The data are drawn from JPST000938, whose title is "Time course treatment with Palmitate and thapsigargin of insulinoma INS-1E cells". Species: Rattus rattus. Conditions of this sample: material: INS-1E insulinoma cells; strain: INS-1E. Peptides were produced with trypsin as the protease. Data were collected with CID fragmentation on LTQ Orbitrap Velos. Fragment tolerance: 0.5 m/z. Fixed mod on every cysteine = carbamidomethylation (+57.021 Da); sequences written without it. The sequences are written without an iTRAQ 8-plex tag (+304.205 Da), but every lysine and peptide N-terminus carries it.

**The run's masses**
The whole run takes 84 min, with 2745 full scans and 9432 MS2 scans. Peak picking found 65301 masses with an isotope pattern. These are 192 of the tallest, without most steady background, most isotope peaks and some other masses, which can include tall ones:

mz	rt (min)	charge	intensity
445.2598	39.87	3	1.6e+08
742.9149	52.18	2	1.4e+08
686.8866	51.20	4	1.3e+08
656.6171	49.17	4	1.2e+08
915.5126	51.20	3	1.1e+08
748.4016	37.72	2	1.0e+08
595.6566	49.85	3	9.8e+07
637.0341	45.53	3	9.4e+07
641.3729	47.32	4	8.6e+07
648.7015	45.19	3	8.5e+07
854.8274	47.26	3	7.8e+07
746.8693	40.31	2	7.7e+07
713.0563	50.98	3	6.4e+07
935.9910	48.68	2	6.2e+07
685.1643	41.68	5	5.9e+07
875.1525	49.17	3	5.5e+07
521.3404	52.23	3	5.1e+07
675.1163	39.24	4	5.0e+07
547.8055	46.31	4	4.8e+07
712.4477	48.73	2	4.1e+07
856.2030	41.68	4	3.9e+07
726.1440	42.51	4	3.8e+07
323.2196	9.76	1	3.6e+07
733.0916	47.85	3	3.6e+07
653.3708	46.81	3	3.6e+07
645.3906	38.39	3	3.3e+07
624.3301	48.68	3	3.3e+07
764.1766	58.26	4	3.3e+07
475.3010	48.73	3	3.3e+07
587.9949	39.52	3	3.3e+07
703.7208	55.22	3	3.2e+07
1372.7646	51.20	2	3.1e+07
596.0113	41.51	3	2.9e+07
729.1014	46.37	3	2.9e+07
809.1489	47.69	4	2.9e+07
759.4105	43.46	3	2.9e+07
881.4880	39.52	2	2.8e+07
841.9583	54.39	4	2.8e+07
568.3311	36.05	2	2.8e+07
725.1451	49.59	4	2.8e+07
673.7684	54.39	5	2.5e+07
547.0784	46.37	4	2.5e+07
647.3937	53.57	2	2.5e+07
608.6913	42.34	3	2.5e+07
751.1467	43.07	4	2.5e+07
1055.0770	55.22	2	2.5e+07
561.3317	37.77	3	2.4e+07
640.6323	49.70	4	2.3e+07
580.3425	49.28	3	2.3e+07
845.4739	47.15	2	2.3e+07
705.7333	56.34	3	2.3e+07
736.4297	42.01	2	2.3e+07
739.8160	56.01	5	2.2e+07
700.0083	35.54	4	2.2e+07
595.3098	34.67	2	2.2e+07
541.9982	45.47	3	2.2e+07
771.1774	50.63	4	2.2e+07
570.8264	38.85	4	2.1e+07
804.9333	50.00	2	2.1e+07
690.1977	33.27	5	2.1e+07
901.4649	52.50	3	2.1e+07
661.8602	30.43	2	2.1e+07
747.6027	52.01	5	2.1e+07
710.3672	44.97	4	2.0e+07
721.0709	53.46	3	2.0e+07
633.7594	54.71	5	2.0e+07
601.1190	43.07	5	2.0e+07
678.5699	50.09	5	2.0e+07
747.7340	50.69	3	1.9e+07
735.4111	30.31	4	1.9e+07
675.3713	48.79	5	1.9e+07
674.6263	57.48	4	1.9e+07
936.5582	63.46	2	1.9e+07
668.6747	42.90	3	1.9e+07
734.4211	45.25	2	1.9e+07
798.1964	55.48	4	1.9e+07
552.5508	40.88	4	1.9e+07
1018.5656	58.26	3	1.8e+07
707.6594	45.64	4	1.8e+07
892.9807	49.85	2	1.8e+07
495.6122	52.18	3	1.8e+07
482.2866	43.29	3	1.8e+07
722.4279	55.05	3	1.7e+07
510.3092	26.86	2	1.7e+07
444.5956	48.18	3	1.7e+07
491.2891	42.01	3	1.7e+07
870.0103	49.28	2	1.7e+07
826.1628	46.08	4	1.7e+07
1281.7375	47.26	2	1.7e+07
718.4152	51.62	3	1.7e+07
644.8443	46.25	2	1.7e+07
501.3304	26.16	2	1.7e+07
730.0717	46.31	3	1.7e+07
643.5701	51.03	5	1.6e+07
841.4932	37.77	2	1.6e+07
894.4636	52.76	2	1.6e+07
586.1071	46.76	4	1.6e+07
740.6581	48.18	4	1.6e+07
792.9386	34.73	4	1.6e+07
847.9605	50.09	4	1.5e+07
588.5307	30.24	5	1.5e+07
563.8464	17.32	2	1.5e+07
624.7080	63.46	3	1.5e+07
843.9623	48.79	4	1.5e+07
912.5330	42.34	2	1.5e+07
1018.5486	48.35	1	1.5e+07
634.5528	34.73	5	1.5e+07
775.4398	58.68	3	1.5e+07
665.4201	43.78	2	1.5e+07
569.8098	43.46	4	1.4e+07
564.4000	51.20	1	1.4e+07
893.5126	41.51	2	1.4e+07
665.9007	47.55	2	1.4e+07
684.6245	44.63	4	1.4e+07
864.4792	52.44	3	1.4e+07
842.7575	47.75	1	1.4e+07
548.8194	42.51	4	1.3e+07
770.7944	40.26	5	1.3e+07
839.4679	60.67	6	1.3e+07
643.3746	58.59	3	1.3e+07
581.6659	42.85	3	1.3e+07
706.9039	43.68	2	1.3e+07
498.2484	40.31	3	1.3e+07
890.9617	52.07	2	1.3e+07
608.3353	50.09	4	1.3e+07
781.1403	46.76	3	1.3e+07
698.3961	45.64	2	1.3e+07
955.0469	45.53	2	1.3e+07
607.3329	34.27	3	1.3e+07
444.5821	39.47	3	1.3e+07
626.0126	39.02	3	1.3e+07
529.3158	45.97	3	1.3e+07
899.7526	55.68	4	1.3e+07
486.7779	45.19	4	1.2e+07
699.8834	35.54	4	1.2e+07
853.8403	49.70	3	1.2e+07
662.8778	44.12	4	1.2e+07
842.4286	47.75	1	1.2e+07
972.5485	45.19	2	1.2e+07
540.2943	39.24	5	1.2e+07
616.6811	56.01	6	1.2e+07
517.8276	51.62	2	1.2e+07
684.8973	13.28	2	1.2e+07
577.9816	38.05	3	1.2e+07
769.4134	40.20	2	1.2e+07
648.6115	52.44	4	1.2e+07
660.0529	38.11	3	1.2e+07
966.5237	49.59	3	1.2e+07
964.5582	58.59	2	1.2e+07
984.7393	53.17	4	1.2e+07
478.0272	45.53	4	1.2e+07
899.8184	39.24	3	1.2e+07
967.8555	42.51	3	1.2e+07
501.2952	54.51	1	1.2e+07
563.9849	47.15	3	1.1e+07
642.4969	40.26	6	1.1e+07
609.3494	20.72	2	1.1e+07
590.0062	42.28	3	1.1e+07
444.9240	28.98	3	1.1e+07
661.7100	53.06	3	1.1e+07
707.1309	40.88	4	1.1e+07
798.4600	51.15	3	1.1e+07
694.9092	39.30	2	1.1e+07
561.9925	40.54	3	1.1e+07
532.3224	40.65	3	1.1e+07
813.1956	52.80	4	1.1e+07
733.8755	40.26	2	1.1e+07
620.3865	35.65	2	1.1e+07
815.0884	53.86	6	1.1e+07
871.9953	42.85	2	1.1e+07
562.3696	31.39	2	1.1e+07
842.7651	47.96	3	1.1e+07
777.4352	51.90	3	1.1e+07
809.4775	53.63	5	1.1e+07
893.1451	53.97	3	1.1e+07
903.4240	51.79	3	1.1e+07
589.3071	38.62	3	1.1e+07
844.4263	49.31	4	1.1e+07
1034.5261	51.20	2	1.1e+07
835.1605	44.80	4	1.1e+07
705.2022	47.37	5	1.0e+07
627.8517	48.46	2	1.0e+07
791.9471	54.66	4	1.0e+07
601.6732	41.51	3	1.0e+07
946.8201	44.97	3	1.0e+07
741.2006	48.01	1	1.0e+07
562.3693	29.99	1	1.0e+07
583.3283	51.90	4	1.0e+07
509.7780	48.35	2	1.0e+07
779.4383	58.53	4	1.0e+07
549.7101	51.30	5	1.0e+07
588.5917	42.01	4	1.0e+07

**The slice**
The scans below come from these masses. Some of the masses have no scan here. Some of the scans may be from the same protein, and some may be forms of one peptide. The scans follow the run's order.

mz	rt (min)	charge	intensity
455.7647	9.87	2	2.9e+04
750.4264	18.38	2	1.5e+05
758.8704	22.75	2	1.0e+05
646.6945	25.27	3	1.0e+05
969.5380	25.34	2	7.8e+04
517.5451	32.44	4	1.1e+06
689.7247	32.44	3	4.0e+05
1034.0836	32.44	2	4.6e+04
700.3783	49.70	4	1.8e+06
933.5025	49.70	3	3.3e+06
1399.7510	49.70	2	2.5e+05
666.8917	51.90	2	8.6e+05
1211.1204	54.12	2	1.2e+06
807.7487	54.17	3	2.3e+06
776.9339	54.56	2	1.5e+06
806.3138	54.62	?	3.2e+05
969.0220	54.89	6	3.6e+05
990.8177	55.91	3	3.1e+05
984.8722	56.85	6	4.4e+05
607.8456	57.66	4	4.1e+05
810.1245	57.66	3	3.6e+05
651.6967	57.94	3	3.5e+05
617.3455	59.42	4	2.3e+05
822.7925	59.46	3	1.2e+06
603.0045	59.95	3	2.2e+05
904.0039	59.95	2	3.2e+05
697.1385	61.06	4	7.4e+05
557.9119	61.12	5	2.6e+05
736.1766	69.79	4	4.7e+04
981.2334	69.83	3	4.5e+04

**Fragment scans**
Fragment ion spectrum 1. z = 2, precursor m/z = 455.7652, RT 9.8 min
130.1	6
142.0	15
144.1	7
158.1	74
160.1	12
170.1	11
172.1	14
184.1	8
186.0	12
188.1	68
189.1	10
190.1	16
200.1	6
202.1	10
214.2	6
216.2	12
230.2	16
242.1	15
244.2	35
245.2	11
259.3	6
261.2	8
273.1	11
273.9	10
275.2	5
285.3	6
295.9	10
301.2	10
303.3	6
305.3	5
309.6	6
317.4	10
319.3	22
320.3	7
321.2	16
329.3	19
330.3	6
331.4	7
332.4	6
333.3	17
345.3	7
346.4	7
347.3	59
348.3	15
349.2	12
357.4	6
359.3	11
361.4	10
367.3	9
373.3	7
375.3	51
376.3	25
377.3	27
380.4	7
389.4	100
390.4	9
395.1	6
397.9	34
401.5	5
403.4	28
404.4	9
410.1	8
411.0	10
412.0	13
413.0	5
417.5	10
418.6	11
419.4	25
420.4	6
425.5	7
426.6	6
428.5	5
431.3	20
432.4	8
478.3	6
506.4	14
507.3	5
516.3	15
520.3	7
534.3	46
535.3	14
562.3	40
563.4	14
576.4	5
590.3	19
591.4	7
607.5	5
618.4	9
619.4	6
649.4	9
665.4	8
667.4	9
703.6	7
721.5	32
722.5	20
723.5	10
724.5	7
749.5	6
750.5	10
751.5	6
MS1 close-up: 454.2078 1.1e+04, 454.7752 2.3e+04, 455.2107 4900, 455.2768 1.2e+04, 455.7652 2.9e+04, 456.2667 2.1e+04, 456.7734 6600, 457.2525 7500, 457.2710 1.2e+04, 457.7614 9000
Proposed sequence: unknown

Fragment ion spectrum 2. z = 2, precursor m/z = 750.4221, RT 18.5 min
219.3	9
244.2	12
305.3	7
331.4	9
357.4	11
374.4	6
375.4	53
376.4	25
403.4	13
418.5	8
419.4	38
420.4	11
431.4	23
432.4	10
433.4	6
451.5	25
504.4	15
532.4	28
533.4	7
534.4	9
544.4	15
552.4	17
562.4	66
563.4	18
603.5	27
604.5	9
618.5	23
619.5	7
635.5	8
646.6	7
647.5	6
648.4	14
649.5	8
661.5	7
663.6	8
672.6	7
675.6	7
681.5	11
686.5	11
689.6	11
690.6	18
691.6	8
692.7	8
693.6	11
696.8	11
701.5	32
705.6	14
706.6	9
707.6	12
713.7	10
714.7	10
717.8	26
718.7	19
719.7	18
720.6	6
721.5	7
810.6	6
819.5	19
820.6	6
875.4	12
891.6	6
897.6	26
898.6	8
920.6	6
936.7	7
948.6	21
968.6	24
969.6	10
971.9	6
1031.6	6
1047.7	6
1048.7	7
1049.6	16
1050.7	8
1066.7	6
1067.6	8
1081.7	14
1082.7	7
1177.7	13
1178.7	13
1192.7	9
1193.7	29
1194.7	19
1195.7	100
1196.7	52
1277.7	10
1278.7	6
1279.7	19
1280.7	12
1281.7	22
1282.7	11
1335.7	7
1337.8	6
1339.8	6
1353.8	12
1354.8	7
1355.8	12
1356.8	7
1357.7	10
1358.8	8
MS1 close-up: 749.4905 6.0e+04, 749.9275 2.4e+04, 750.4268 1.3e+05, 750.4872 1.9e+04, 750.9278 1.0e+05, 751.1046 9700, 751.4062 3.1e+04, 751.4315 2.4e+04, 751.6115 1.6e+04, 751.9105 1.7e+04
Proposed sequence: NLASEETK (fairly high)
Marked peaks: 419.4 = b1, 420.4 = b1 13C, 451.5 = y1, 504.4 = a2, 532.4 = b2, 533.4 = b2 13C, 534.4 = y2-18, 552.4 = y2, 603.5 = b3, 604.5 = b3 13C, 663.6 = y3-18, 672.6 = b4-18, 681.5 = y3, 690.6 = b4, 691.6 = b4 13C, 810.6 = y4, 819.5 = b5, 820.6 = b5 13C, 897.6 = y5, 898.6 = y5 13C, 920.6 = a6, 948.6 = b6, 968.6 = y6, 969.6 = y6 13C, 1031.6 = b7-18, 1049.6 = b7, 1050.7 = b7 13C, 1081.7 = y7, 1082.7 = y7 13C

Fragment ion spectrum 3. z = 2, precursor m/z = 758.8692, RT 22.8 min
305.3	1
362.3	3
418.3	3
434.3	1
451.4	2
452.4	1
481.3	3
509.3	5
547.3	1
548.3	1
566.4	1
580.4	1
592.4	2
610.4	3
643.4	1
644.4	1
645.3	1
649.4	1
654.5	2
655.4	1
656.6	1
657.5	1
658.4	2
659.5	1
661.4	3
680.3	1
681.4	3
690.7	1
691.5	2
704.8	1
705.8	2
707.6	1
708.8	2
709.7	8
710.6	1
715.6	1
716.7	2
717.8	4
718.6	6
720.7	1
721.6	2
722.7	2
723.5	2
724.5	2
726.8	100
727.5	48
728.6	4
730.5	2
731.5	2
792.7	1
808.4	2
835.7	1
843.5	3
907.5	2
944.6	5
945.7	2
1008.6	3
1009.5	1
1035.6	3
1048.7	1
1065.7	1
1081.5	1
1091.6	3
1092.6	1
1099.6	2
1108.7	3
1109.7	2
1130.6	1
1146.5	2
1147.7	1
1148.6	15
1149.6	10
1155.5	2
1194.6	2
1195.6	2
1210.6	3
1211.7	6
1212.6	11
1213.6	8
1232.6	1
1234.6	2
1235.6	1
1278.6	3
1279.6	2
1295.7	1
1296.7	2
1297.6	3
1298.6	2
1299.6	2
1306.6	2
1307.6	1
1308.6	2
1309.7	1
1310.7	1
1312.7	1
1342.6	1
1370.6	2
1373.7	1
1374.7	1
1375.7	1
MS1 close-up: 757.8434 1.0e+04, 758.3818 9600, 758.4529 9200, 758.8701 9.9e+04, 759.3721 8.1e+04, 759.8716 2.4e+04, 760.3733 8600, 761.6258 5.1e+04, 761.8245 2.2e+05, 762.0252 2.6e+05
Proposed sequence: GFTVM(+15.99)NENER (fairly high)
Marked peaks: 362.3 = b1, 418.3 = y3, 481.3 = a2, 509.3 = b2, 592.4 = b3-18, 610.4 = b3, 661.4 = y5, 681.4 = a4, 709.7 = b4, 710.6 = b4 13C, 907.5 = y7, 1008.6 = y8, 1009.5 = y8 13C

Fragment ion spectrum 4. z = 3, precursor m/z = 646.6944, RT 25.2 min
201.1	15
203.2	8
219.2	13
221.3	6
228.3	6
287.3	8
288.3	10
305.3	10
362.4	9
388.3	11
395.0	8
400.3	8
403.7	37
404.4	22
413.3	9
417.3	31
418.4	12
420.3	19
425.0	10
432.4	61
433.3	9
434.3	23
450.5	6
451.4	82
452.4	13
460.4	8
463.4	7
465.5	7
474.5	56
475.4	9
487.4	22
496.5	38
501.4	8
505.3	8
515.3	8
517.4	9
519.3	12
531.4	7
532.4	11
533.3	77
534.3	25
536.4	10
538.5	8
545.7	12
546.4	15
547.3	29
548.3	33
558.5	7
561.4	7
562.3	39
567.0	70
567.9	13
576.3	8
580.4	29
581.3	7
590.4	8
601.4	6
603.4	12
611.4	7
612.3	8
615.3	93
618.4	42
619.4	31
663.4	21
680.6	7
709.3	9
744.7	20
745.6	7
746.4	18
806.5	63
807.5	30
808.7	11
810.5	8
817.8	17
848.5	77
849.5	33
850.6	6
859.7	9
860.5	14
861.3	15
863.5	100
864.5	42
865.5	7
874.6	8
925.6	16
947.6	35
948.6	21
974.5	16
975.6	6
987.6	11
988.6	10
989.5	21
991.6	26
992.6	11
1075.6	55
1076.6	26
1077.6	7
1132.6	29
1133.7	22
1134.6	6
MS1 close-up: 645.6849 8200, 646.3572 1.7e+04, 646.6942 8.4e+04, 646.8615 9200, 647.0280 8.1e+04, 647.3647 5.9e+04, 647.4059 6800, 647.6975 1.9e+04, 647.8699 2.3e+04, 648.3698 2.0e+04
Proposed sequence: GTVTGQVQGPEEK (high)
Marked peaks: 362.4 = b1, 403.7 = y4^2, 425.0 = b6^2, 432.4 = y5^2, 434.3 = y1-17, 451.4 = y1, 452.4 = y1 13C, 463.4 = b2, 465.5 = b7-18^2, 474.5 = b7^2, 496.5 = y6^2, 538.5 = b8^2, 562.3 = b3, 567.0 = b9^2, 580.4 = y2, 581.3 = y2 13C, 615.3 = b10^2, 663.4 = b4, 709.3 = y3, 744.7 = b12^2, 806.5 = y4, 807.5 = y4 13C, 848.5 = b6, 849.5 = b6 13C, 863.5 = y5, 864.5 = y5 13C, 947.6 = b7, 948.6 = b7 13C, 974.5 = y6-17, 975.6 = y6-17 13C, 991.6 = y6, 992.6 = y6 13C, 1075.6 = b8, 1076.6 = b8 13C, 1132.6 = b9, 1133.7 = b9 13C

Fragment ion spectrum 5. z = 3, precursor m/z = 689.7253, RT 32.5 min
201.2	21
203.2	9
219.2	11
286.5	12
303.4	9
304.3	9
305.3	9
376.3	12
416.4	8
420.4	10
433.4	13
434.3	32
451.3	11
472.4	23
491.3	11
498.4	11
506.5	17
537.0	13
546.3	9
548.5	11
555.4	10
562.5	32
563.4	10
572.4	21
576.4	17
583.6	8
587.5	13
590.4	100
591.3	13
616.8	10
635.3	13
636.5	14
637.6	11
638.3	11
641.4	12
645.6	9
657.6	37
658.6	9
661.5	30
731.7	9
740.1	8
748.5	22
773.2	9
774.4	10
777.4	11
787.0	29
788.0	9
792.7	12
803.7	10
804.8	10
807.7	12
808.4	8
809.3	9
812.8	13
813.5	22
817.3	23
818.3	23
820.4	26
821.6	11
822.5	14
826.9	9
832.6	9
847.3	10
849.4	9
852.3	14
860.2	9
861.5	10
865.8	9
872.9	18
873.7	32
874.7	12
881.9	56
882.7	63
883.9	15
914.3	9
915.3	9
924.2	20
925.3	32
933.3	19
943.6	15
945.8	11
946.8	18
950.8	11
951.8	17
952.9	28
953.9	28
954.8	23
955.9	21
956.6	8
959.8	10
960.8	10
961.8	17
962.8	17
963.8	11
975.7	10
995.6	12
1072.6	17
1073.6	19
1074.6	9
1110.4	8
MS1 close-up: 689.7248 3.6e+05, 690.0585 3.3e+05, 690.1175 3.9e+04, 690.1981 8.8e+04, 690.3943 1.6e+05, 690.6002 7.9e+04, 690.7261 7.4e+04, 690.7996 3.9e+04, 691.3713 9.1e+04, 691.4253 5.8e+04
Proposed sequence: EKEELEEIRQR (high)
Marked peaks: 303.4 = y2, 434.3 = b1, 472.4 = y7^2, 537.0 = y8^2, 572.4 = y4, 748.5 = b7^2, 882.7 = b9^2, 943.6 = y7, 995.6 = b3, 1072.6 = y8

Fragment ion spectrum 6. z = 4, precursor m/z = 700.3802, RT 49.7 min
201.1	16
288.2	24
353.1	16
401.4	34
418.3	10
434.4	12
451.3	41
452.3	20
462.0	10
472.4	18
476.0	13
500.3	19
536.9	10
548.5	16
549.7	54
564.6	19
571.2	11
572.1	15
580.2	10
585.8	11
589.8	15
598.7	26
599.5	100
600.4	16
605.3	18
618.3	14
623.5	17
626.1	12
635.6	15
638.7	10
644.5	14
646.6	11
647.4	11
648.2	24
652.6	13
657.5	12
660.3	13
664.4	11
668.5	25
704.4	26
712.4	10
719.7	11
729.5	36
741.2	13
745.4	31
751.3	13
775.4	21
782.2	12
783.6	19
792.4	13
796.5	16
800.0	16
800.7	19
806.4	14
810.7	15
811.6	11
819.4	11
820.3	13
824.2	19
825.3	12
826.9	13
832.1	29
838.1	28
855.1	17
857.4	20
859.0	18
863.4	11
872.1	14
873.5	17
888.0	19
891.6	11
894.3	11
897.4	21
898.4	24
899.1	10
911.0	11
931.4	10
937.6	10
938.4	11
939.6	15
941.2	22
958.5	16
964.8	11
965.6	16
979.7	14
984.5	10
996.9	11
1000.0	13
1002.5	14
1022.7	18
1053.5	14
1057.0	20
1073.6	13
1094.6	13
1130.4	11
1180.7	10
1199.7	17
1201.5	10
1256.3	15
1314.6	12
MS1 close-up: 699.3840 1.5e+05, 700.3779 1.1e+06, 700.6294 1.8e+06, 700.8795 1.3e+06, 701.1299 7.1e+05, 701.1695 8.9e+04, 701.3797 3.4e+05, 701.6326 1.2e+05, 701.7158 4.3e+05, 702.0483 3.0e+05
Proposed sequence: YHVPVVVVPEGSASDTQEQAILR (high)
Marked peaks: 288.2 = y2, 401.4 = y3, 472.4 = y4, 500.3 = b6^2, 549.7 = b7^2, 599.5 = b8^2, 600.4 = y5, 704.4 = b3, 712.4 = y6-17 or b10^2, 729.5 = y6, 741.2 = b11^2, 857.4 = y7, 863.4 = b14^2, 958.5 = y8, 1073.6 = y9, 1199.7 = b20^2, 1256.3 = b21^2

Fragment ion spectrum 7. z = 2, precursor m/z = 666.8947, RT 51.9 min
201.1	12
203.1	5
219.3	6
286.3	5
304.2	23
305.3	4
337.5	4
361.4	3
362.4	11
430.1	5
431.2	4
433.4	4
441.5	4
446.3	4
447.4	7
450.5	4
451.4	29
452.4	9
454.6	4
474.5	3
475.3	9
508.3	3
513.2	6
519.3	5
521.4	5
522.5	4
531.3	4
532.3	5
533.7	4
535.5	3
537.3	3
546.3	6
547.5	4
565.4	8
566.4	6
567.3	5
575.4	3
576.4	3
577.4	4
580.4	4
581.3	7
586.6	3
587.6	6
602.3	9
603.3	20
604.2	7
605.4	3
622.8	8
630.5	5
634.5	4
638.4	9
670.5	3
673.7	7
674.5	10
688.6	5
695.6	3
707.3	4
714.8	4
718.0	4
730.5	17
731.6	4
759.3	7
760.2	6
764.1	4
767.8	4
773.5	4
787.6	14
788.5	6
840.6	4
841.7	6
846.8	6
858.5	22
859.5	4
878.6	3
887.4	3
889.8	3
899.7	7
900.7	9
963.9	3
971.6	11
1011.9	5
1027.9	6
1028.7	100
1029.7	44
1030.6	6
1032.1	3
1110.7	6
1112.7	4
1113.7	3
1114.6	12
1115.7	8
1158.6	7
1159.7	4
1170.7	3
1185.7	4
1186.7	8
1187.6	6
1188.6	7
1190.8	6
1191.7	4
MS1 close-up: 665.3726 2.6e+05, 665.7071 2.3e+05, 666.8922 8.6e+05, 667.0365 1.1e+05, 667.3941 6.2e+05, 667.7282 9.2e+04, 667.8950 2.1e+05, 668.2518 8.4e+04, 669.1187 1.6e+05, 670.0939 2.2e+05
Proposed sequence: GLQALLEER (high)
Marked peaks: 304.2 = y2, 362.4 = b1, 433.4 = y3, 447.4 = a2, 475.3 = b2, 546.3 = y4, 575.4 = a3, 603.3 = b3, 604.2 = b3 13C, 674.5 = b4, 730.5 = y6, 731.6 = y6 13C, 787.6 = b5, 788.5 = b5 13C, 858.5 = y7, 859.5 = y7 13C, 900.7 = b6, 971.6 = y8, 1158.6 = b8, 1159.7 = b8 13C

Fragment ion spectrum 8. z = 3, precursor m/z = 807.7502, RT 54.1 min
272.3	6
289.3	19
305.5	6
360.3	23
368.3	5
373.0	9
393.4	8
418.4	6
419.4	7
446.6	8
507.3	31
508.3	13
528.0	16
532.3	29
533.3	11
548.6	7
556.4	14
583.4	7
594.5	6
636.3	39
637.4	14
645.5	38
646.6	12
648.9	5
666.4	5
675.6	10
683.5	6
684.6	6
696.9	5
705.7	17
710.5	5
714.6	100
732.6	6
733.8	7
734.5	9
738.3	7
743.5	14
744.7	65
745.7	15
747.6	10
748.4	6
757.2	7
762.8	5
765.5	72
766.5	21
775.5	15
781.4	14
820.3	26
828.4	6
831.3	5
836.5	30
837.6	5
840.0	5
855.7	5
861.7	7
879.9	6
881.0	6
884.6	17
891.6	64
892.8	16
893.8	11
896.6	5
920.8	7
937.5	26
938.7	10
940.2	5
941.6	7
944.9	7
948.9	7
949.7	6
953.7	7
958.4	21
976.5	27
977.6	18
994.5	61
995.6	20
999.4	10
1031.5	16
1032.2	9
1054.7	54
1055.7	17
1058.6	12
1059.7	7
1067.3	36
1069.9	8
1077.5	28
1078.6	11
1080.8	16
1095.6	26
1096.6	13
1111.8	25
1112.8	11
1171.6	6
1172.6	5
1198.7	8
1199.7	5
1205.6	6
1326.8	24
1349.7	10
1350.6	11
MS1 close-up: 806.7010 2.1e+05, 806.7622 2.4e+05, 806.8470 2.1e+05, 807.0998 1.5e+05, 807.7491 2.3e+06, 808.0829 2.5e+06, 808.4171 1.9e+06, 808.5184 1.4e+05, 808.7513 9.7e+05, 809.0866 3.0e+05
Proposed sequence: NIIVFYGSQTGTAEEFANR (high)
Marked peaks: 289.3 = y2, 360.3 = y3, 373.0 = b4^2, 419.4 = b1, 507.3 = y4, 508.3 = y4 13C, 532.3 = b2, 533.3 = b2 13C, 548.6 = y10^2, 636.3 = y5, 637.4 = y5 13C, 645.5 = b3, 646.6 = b3 13C, 705.7 = b10-18^2, 714.6 = b10^2, 744.7 = b4, 745.7 = b4 13C, 765.5 = y6, 766.5 = y6 13C, 836.5 = y7, 837.6 = y7 13C, 884.6 = b14-18^2, 891.6 = b5, 892.8 = b5 13C, 937.5 = y8, 938.7 = y8 13C, 976.5 = y9-18, 977.6 = y9-18 13C, 994.5 = y9, 995.6 = y9 13C, 1031.5 = b16^2, 1054.7 = b6, 1055.7 = b6 13C, 1067.3 = b17^2, 1077.5 = y10-18, 1078.6 = y10-18 13C, 1095.6 = y10, 1096.6 = y10 13C, 1111.8 = b7, 1112.8 = b7 13C, 1198.7 = b8, 1199.7 = b8 13C, 1205.6 = y11-18, 1326.8 = b9, 1349.7 = y13-18

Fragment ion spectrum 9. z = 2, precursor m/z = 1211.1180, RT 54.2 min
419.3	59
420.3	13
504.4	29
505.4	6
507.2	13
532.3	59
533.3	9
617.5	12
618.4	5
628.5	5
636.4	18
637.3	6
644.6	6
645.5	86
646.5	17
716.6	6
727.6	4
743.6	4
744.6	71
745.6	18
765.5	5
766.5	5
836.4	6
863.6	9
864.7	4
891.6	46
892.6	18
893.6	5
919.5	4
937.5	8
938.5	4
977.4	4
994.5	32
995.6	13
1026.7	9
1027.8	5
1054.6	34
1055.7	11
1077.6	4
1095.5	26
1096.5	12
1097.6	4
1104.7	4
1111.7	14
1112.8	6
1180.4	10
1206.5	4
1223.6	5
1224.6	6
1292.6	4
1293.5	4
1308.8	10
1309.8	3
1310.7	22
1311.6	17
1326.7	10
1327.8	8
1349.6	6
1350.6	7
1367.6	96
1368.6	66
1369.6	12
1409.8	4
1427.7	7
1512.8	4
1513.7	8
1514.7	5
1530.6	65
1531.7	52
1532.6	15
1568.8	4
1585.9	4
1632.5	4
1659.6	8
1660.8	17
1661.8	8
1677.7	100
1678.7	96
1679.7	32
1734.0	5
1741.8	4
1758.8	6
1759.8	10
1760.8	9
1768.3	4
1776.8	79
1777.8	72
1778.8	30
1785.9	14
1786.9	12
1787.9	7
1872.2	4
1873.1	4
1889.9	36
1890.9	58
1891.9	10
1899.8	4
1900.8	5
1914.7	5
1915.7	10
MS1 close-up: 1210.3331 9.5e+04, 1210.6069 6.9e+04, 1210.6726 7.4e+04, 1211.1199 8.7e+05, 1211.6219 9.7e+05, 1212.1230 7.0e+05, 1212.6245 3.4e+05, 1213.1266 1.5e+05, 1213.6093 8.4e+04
Same neutral mass as scan 8, at another charge and at about the same time. Shared peaks include scan 8's b9, y4, y5, y6, y7, y8, y9 and y10.
Proposed sequence: NIIVFYGSQTGTAEEFANR (high)
Marked peaks: 419.3 = b1, 420.3 = b1 13C, 504.4 = a2, 507.2 = y4, 532.3 = b2, 533.3 = b2 13C, 617.5 = a3, 628.5 = b3-17, 636.4 = y5, 637.3 = y5 13C, 645.5 = b3, 646.5 = b3 13C, 716.6 = a4, 727.6 = b4-17, 744.6 = b4, 745.6 = b4 13C, 765.5 = y6, 836.4 = y7, 863.6 = a5, 891.6 = b5, 892.6 = b5 13C, 919.5 = y8-18, 937.5 = y8, 938.5 = y8 13C, 977.4 = y9-17, 994.5 = y9, 995.6 = y9 13C, 1026.7 = a6, 1054.6 = b6, 1055.7 = b6 13C, 1077.6 = y10-18, 1095.5 = y10, 1096.5 = y10 13C, 1111.7 = b7, 1112.8 = b7 13C, 1206.5 = y11-17, 1223.6 = y11, 1292.6 = y12-18, 1293.5 = y12-17, 1308.8 = b9-18, 1310.7 = y12, 1311.6 = y12 13C, 1326.7 = b9, 1327.8 = b9 13C, 1349.6 = y13-18, 1350.6 = y13-17, 1367.6 = y13, 1368.6 = y13 13C, 1409.8 = b10-18, 1427.7 = b10, 1512.8 = y14-18, 1513.7 = y14-17, 1514.7 = y14-17 13C, 1530.6 = y14, 1531.7 = y14 13C, 1568.8 = b12-17, 1585.9 = b12, 1660.8 = y15-17, 1661.8 = y15-17 13C, 1677.7 = y15, 1678.7 = y15 13C, 1758.8 = y16-18, 1759.8 = y16-17, 1760.8 = y16-17 13C, 1776.8 = y16, 1777.8 = y16 13C, 1785.9 = b14, 1786.9 = b14 13C, 1889.9 = y17

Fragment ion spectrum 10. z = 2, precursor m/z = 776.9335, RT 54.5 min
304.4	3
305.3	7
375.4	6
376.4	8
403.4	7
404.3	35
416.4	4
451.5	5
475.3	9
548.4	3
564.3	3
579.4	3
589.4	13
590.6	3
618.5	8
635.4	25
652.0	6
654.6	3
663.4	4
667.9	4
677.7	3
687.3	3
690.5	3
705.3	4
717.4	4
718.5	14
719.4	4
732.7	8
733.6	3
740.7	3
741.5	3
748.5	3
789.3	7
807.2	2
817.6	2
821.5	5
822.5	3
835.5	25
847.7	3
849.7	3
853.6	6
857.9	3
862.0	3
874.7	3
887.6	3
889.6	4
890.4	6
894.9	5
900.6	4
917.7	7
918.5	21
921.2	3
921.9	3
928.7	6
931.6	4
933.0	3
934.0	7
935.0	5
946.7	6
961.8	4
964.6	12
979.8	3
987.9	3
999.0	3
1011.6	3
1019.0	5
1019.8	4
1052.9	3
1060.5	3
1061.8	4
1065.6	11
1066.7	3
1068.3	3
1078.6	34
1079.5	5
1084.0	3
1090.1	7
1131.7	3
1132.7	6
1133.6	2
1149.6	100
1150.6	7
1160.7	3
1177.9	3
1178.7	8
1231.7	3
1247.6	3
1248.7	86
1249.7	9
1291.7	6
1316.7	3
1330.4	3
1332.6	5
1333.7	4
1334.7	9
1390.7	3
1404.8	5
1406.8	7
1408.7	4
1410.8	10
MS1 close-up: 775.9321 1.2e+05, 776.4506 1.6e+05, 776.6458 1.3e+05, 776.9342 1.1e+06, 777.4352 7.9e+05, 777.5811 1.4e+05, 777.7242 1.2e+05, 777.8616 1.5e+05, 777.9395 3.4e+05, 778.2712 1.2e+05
Proposed sequence: VANEAEFILSR (high)
Marked peaks: 375.4 = y3, 376.4 = a1, 404.3 = b1, 475.3 = b2, 589.4 = b3, 618.5 = y5-17, 635.4 = y5, 690.5 = a4, 718.5 = b4, 719.4 = b4 13C, 835.5 = y7, 900.6 = b6-18, 918.5 = b6, 964.6 = y8, 1060.5 = y9-18, 1065.6 = b7, 1066.7 = b7 13C, 1078.6 = y9, 1079.5 = y9 13C, 1131.7 = y10-18, 1149.6 = y10, 1160.7 = b8-18, 1178.7 = b8, 1291.7 = b9

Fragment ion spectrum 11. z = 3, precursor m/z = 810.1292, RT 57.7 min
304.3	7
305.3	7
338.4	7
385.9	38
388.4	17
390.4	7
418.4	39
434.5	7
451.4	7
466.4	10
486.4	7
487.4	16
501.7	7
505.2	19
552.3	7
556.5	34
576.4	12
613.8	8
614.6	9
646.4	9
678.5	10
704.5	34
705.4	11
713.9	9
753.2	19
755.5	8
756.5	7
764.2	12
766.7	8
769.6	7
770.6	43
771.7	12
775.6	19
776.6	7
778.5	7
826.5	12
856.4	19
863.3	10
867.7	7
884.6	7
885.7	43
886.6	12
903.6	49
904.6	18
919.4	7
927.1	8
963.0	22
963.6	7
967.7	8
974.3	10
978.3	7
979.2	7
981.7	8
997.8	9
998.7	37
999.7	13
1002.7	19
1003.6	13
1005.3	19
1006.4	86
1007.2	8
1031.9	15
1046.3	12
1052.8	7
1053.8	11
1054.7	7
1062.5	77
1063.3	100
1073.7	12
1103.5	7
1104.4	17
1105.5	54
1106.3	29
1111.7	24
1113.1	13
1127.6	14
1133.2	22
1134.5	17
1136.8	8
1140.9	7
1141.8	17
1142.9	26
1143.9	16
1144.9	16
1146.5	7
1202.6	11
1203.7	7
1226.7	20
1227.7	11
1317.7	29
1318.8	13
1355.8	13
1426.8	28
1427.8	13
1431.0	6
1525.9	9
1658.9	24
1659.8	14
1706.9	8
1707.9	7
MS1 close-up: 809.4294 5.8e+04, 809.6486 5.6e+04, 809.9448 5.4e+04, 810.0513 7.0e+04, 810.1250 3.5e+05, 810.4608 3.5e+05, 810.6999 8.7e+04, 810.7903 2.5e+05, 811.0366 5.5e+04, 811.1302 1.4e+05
Proposed sequence: LSAQAQVAEDILDKYR (high)
Marked peaks: 338.4 = y2, 385.9 = y3^2, 390.4 = a1, 418.4 = b1, 487.4 = b2-18, 505.2 = b2, 552.3 = y11^3, 556.5 = y6^2, 576.4 = b3, 613.8 = y7^2, 678.5 = y8^2, 704.5 = b4, 705.4 = b4 13C, 713.9 = y9^2, 770.6 = y3, 771.7 = y3 13C, 775.6 = b5, 776.6 = b5 13C, 863.3 = y12^2, 867.7 = y4-18, 885.7 = y4, 886.6 = y4 13C, 903.6 = b6, 904.6 = b6 13C, 927.1 = y13^2, 963.0 = y14^2, 981.7 = y5-17, 998.7 = y5, 999.7 = y5 13C, 1002.7 = b7, 1003.6 = b7 13C, 1006.4 = y15^2, 1046.3 = b14^2, 1073.7 = b8, 1111.7 = y6, 1127.6 = b15^2, 1202.6 = b9, 1203.7 = b9 13C, 1226.7 = y7, 1227.7 = y7 13C, 1317.7 = b10, 1318.8 = b10 13C, 1355.8 = y8, 1426.8 = y9, 1427.8 = y9 13C, 1431.0 = b11, 1525.9 = y10, 1658.9 = b13, 1659.8 = b13 13C, 1706.9 = y12-18, 1707.9 = y12-18 13C

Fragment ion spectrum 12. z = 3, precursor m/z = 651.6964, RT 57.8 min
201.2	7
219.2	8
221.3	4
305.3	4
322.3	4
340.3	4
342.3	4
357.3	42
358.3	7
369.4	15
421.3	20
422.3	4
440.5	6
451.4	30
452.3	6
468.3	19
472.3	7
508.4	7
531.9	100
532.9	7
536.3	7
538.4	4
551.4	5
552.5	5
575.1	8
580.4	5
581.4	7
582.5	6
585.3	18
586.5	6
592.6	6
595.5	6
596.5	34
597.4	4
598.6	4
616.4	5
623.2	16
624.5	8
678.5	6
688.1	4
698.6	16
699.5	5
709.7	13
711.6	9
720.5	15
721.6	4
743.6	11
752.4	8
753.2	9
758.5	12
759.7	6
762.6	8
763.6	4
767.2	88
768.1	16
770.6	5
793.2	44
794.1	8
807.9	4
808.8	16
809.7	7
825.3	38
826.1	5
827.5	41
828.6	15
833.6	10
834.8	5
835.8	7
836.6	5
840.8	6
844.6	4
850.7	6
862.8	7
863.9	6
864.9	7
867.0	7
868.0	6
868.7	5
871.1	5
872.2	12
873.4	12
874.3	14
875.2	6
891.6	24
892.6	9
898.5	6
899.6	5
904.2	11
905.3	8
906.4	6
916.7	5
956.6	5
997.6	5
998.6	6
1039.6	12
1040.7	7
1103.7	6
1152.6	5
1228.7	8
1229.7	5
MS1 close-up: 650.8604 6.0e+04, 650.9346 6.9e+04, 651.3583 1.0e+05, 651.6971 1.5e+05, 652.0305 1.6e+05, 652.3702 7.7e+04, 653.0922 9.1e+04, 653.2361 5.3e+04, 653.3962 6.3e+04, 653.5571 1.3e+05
Proposed sequence: YLRIPDEIIDM(+15.99)VR (high)
Marked peaks: 369.4 = b3^2, 421.3 = y3, 422.3 = y3 13C, 468.3 = b1, 531.9 = b6^2, 536.3 = y4, 552.5 = y9^2, 581.4 = b2, 596.5 = b7^2, 709.7 = b9^2, 720.5 = b3-17, 721.6 = b3-17 13C, 743.6 = y12^2, 762.6 = y6, 763.6 = y6 13C, 767.2 = b10^2, 833.6 = b4-17, 834.8 = b4-17 13C, 850.7 = b4, 891.6 = y7, 892.6 = y7 13C, 1103.7 = y9

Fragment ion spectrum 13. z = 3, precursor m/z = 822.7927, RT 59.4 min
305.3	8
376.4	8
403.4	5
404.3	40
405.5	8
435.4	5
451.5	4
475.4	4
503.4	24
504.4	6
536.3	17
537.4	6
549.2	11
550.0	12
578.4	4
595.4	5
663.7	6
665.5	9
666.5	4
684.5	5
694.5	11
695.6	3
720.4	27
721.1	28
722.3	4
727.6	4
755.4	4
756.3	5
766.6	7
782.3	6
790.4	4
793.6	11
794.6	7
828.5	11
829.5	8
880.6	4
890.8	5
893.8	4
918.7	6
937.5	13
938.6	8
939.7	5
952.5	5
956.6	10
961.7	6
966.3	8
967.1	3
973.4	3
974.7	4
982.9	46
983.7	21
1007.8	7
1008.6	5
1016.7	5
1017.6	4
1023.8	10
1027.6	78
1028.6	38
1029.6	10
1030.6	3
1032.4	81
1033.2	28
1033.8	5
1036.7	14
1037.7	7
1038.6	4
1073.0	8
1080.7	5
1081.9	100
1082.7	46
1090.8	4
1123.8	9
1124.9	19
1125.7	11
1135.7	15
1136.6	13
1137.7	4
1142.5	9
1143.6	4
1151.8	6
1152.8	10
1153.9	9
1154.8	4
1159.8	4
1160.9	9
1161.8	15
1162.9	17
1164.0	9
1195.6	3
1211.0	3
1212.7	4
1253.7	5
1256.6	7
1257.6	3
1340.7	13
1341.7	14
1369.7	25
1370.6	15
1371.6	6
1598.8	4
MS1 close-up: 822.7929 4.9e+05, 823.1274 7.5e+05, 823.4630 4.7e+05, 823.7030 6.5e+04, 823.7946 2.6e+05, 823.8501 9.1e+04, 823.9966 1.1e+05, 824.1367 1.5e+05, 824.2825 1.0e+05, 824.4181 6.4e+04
Proposed sequence: VVPIRLDLNDAQYETLFR (high)
Marked peaks: 376.4 = a1, 404.3 = b1, 405.5 = b1 13C, 475.4 = a2, 503.4 = b2, 504.4 = b2 13C, 536.3 = y4, 537.4 = y4 13C, 665.5 = y5, 666.5 = y5 13C, 720.4 = b10^2, 828.5 = y6, 956.6 = y7, 966.3 = b14^2, 982.9 = y16^2, 1016.7 = b15^2, 1027.6 = y8, 1028.6 = y8 13C, 1032.4 = y17^2, 1080.7 = b7-17, 1142.5 = y9, 1143.6 = y9 13C, 1256.6 = y10, 1257.6 = y10 13C, 1369.7 = y11, 1370.6 = y11 13C

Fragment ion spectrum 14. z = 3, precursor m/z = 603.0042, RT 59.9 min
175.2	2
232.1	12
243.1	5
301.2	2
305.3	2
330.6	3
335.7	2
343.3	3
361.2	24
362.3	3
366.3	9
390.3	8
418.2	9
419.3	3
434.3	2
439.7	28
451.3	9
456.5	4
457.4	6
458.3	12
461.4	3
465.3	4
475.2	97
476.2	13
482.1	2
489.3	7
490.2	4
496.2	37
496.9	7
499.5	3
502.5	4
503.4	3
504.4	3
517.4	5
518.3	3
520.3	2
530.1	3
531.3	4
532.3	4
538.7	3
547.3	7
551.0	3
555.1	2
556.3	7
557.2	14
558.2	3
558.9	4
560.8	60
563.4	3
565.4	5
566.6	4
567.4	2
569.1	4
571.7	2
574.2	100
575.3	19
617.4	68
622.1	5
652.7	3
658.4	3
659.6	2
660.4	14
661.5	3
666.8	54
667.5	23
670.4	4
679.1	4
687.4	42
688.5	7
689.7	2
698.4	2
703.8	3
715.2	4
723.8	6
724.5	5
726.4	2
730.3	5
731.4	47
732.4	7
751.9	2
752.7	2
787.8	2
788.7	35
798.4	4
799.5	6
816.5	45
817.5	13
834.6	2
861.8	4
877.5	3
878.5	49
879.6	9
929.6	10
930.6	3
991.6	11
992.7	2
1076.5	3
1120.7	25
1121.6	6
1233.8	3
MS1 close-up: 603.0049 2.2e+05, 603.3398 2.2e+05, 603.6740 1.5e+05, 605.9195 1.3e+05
Proposed sequence: NAGLAFIELVNEGR (high)
Marked peaks: 175.2 = y1, 232.1 = y2, 361.2 = y3, 362.3 = y3 13C, 366.3 = b5^2, 439.7 = b6^2, 458.3 = y4-17, 465.3 = y8^2, 475.2 = y4, 476.2 = y4 13C, 496.2 = b7^2, 547.3 = b3, 556.3 = y5-18, 557.2 = y5-17, 558.2 = y5-17 13C, 560.8 = b8^2, 574.2 = y5 or y10^2, 617.4 = b9^2, 660.4 = b4, 661.5 = b4 13C, 666.8 = b10^2, 670.4 = y6-17, 687.4 = y6, 688.5 = y6 13C, 731.4 = b5, 732.4 = b5 13C, 788.7 = b12^2, 816.5 = y7, 817.5 = y7 13C, 878.5 = b6, 879.6 = b6 13C, 929.6 = y8, 930.6 = y8 13C, 991.6 = b7, 992.7 = b7 13C, 1076.5 = y9, 1120.7 = b8, 1121.6 = b8 13C, 1233.8 = b9

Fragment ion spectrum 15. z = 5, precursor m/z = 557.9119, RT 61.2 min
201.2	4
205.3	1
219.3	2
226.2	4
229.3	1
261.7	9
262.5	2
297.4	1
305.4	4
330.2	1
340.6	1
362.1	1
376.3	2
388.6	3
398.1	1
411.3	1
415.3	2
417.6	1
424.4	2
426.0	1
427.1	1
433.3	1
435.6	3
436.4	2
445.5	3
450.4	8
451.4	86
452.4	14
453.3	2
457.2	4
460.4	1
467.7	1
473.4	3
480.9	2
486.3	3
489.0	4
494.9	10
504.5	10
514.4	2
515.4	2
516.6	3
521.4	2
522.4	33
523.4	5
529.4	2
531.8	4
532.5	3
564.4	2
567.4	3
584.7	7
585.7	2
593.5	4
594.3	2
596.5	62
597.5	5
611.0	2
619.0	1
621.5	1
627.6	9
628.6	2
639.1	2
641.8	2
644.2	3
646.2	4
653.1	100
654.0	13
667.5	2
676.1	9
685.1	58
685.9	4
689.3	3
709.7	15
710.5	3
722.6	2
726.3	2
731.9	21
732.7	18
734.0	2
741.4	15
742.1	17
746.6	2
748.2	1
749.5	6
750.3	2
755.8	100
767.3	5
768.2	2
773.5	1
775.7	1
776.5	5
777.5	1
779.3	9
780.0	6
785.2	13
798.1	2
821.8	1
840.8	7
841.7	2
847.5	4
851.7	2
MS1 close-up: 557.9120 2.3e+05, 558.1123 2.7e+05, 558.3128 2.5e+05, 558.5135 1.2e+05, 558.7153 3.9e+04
Proposed sequence: YLRIPDEIIDM(+15.99)VREEAAK (high)
Marked peaks: 261.7 = y2^2, 451.4 = y1, 452.4 = y1 13C, 494.9 = y10^3, 504.5 = y6^2 or y2-18, 522.4 = y2, 523.4 = y2 13C, 593.5 = y3, 594.3 = y3 13C, 596.5 = b7^2, 627.6 = y8^2, 653.1 = b8^2, 676.1 = y9-18^2, 685.1 = y9^2, 709.7 = b9^2, 731.9 = b15^3, 732.7 = y10-18^2, 741.4 = y10^2, 755.8 = b16^3, 779.3 = b17^3

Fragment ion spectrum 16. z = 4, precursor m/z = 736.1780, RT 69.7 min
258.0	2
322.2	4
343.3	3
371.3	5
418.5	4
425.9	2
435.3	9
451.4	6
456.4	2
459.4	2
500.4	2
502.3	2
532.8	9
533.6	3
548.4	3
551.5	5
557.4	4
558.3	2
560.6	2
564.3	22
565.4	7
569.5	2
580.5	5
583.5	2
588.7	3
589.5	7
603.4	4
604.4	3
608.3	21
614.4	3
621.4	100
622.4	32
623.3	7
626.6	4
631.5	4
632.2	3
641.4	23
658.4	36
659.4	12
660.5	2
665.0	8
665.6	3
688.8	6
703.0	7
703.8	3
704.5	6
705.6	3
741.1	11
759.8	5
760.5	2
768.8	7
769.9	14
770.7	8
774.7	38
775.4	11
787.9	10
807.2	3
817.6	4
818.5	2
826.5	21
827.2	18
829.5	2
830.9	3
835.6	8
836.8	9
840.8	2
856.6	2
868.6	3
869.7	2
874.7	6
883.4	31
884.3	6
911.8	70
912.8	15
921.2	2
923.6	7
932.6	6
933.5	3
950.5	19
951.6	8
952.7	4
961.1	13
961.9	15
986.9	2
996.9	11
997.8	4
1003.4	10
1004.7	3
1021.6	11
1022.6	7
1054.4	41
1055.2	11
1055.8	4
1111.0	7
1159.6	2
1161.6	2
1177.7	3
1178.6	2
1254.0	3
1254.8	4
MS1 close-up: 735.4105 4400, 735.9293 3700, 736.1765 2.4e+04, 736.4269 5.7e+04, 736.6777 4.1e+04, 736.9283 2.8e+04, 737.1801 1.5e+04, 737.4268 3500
Proposed sequence: LKITPVDYLLGVADLTGELM(+15.99)R (high)
Marked peaks: 322.2 = y2, 435.3 = y3, 564.3 = y4, 565.4 = y4 13C, 589.5 = y11^2, 603.4 = y5-18, 621.4 = y5, 622.4 = y5 13C, 769.9 = b8^2, 826.5 = b9^2, 835.6 = y7, 883.4 = b10^2, 911.8 = b11^2, 950.5 = y8, 951.6 = y8 13C, 961.1 = b12^2, 996.9 = b13^2, 1003.4 = y9-18, 1021.6 = y9, 1022.6 = y9 13C, 1054.4 = b14^2, 1177.7 = y11, 1178.6 = y11 13C

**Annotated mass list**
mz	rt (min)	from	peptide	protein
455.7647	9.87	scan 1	no label	-
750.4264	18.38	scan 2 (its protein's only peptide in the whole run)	NLASEETK	Smc2 (rests on one peptide)
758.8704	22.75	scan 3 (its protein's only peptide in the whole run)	GFTVM(+15.99)NENER	Pcyt1a (rests on one peptide)
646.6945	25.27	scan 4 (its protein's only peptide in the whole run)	GTVTGQVQGPEEK	Acyp2 (rests on one peptide)
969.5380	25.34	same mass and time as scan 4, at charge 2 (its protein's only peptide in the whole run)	GTVTGQVQGPEEK	Acyp2 (rests on one peptide)
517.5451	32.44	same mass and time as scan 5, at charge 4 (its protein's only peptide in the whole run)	EKEELEEIRQR	Rbm25 (rests on one peptide)
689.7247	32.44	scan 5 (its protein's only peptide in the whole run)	EKEELEEIRQR	Rbm25 (rests on one peptide)
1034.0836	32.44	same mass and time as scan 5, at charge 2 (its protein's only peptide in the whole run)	EKEELEEIRQR	Rbm25 (rests on one peptide)
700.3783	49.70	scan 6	YHVPVVVVPEGSASDTQEQAILR	Rpn2
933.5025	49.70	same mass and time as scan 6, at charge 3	YHVPVVVVPEGSASDTQEQAILR	Rpn2
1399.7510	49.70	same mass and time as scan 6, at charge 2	YHVPVVVVPEGSASDTQEQAILR	Rpn2
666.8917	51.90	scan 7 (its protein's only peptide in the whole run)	GLQALLEER	Cc2d1b (rests on one peptide)
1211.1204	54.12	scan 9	NIIVFYGSQTGTAEEFANR	Por
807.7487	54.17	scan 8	NIIVFYGSQTGTAEEFANR	Por
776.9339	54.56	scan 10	VANEAEFILSR	Lrba
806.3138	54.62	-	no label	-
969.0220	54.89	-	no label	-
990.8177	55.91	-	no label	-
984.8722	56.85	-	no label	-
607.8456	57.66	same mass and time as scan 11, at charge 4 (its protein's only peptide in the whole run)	LSAQAQVAEDILDKYR	Gapvd1 (rests on one peptide)
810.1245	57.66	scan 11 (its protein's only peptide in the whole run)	LSAQAQVAEDILDKYR	Gapvd1 (rests on one peptide)
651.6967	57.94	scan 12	YLRIPDEIIDM(+15.99)VR	Lsm4
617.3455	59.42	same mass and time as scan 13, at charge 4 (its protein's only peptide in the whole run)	VVPIRLDLNDAQYETLFR	Ggh (rests on one peptide)
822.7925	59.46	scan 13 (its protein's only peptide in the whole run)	VVPIRLDLNDAQYETLFR	Ggh (rests on one peptide)
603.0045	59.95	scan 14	NAGLAFIELVNEGR	Lrba
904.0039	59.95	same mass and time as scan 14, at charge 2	NAGLAFIELVNEGR	Lrba
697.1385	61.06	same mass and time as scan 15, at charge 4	YLRIPDEIIDM(+15.99)VREEAAK	Lsm4
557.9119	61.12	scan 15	YLRIPDEIIDM(+15.99)VREEAAK	Lsm4
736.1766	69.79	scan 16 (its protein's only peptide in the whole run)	LKITPVDYLLGVADLTGELM(+15.99)R	Tsnax (rests on one peptide)
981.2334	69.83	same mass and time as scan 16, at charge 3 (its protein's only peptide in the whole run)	LKITPVDYLLGVADLTGELM(+15.99)R	Tsnax (rests on one peptide)

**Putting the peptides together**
- Scans 10 and 14: 2 peptides of Lipopolysaccharide-responsive and beige-like anchor protein (Lrba, A0A0G2JYR4, Rattus norvegicus). These scans cover residues 1895-1908 and 1921-1931 of its 2883 residues.
- Scans 12 and 15: 2 peptides of U6 snRNA-associated Sm-like protein LSm4 (Lsm4, A0A8I6APJ0, Rattus norvegicus). These scans cover residues 67-84 of its 141 residues.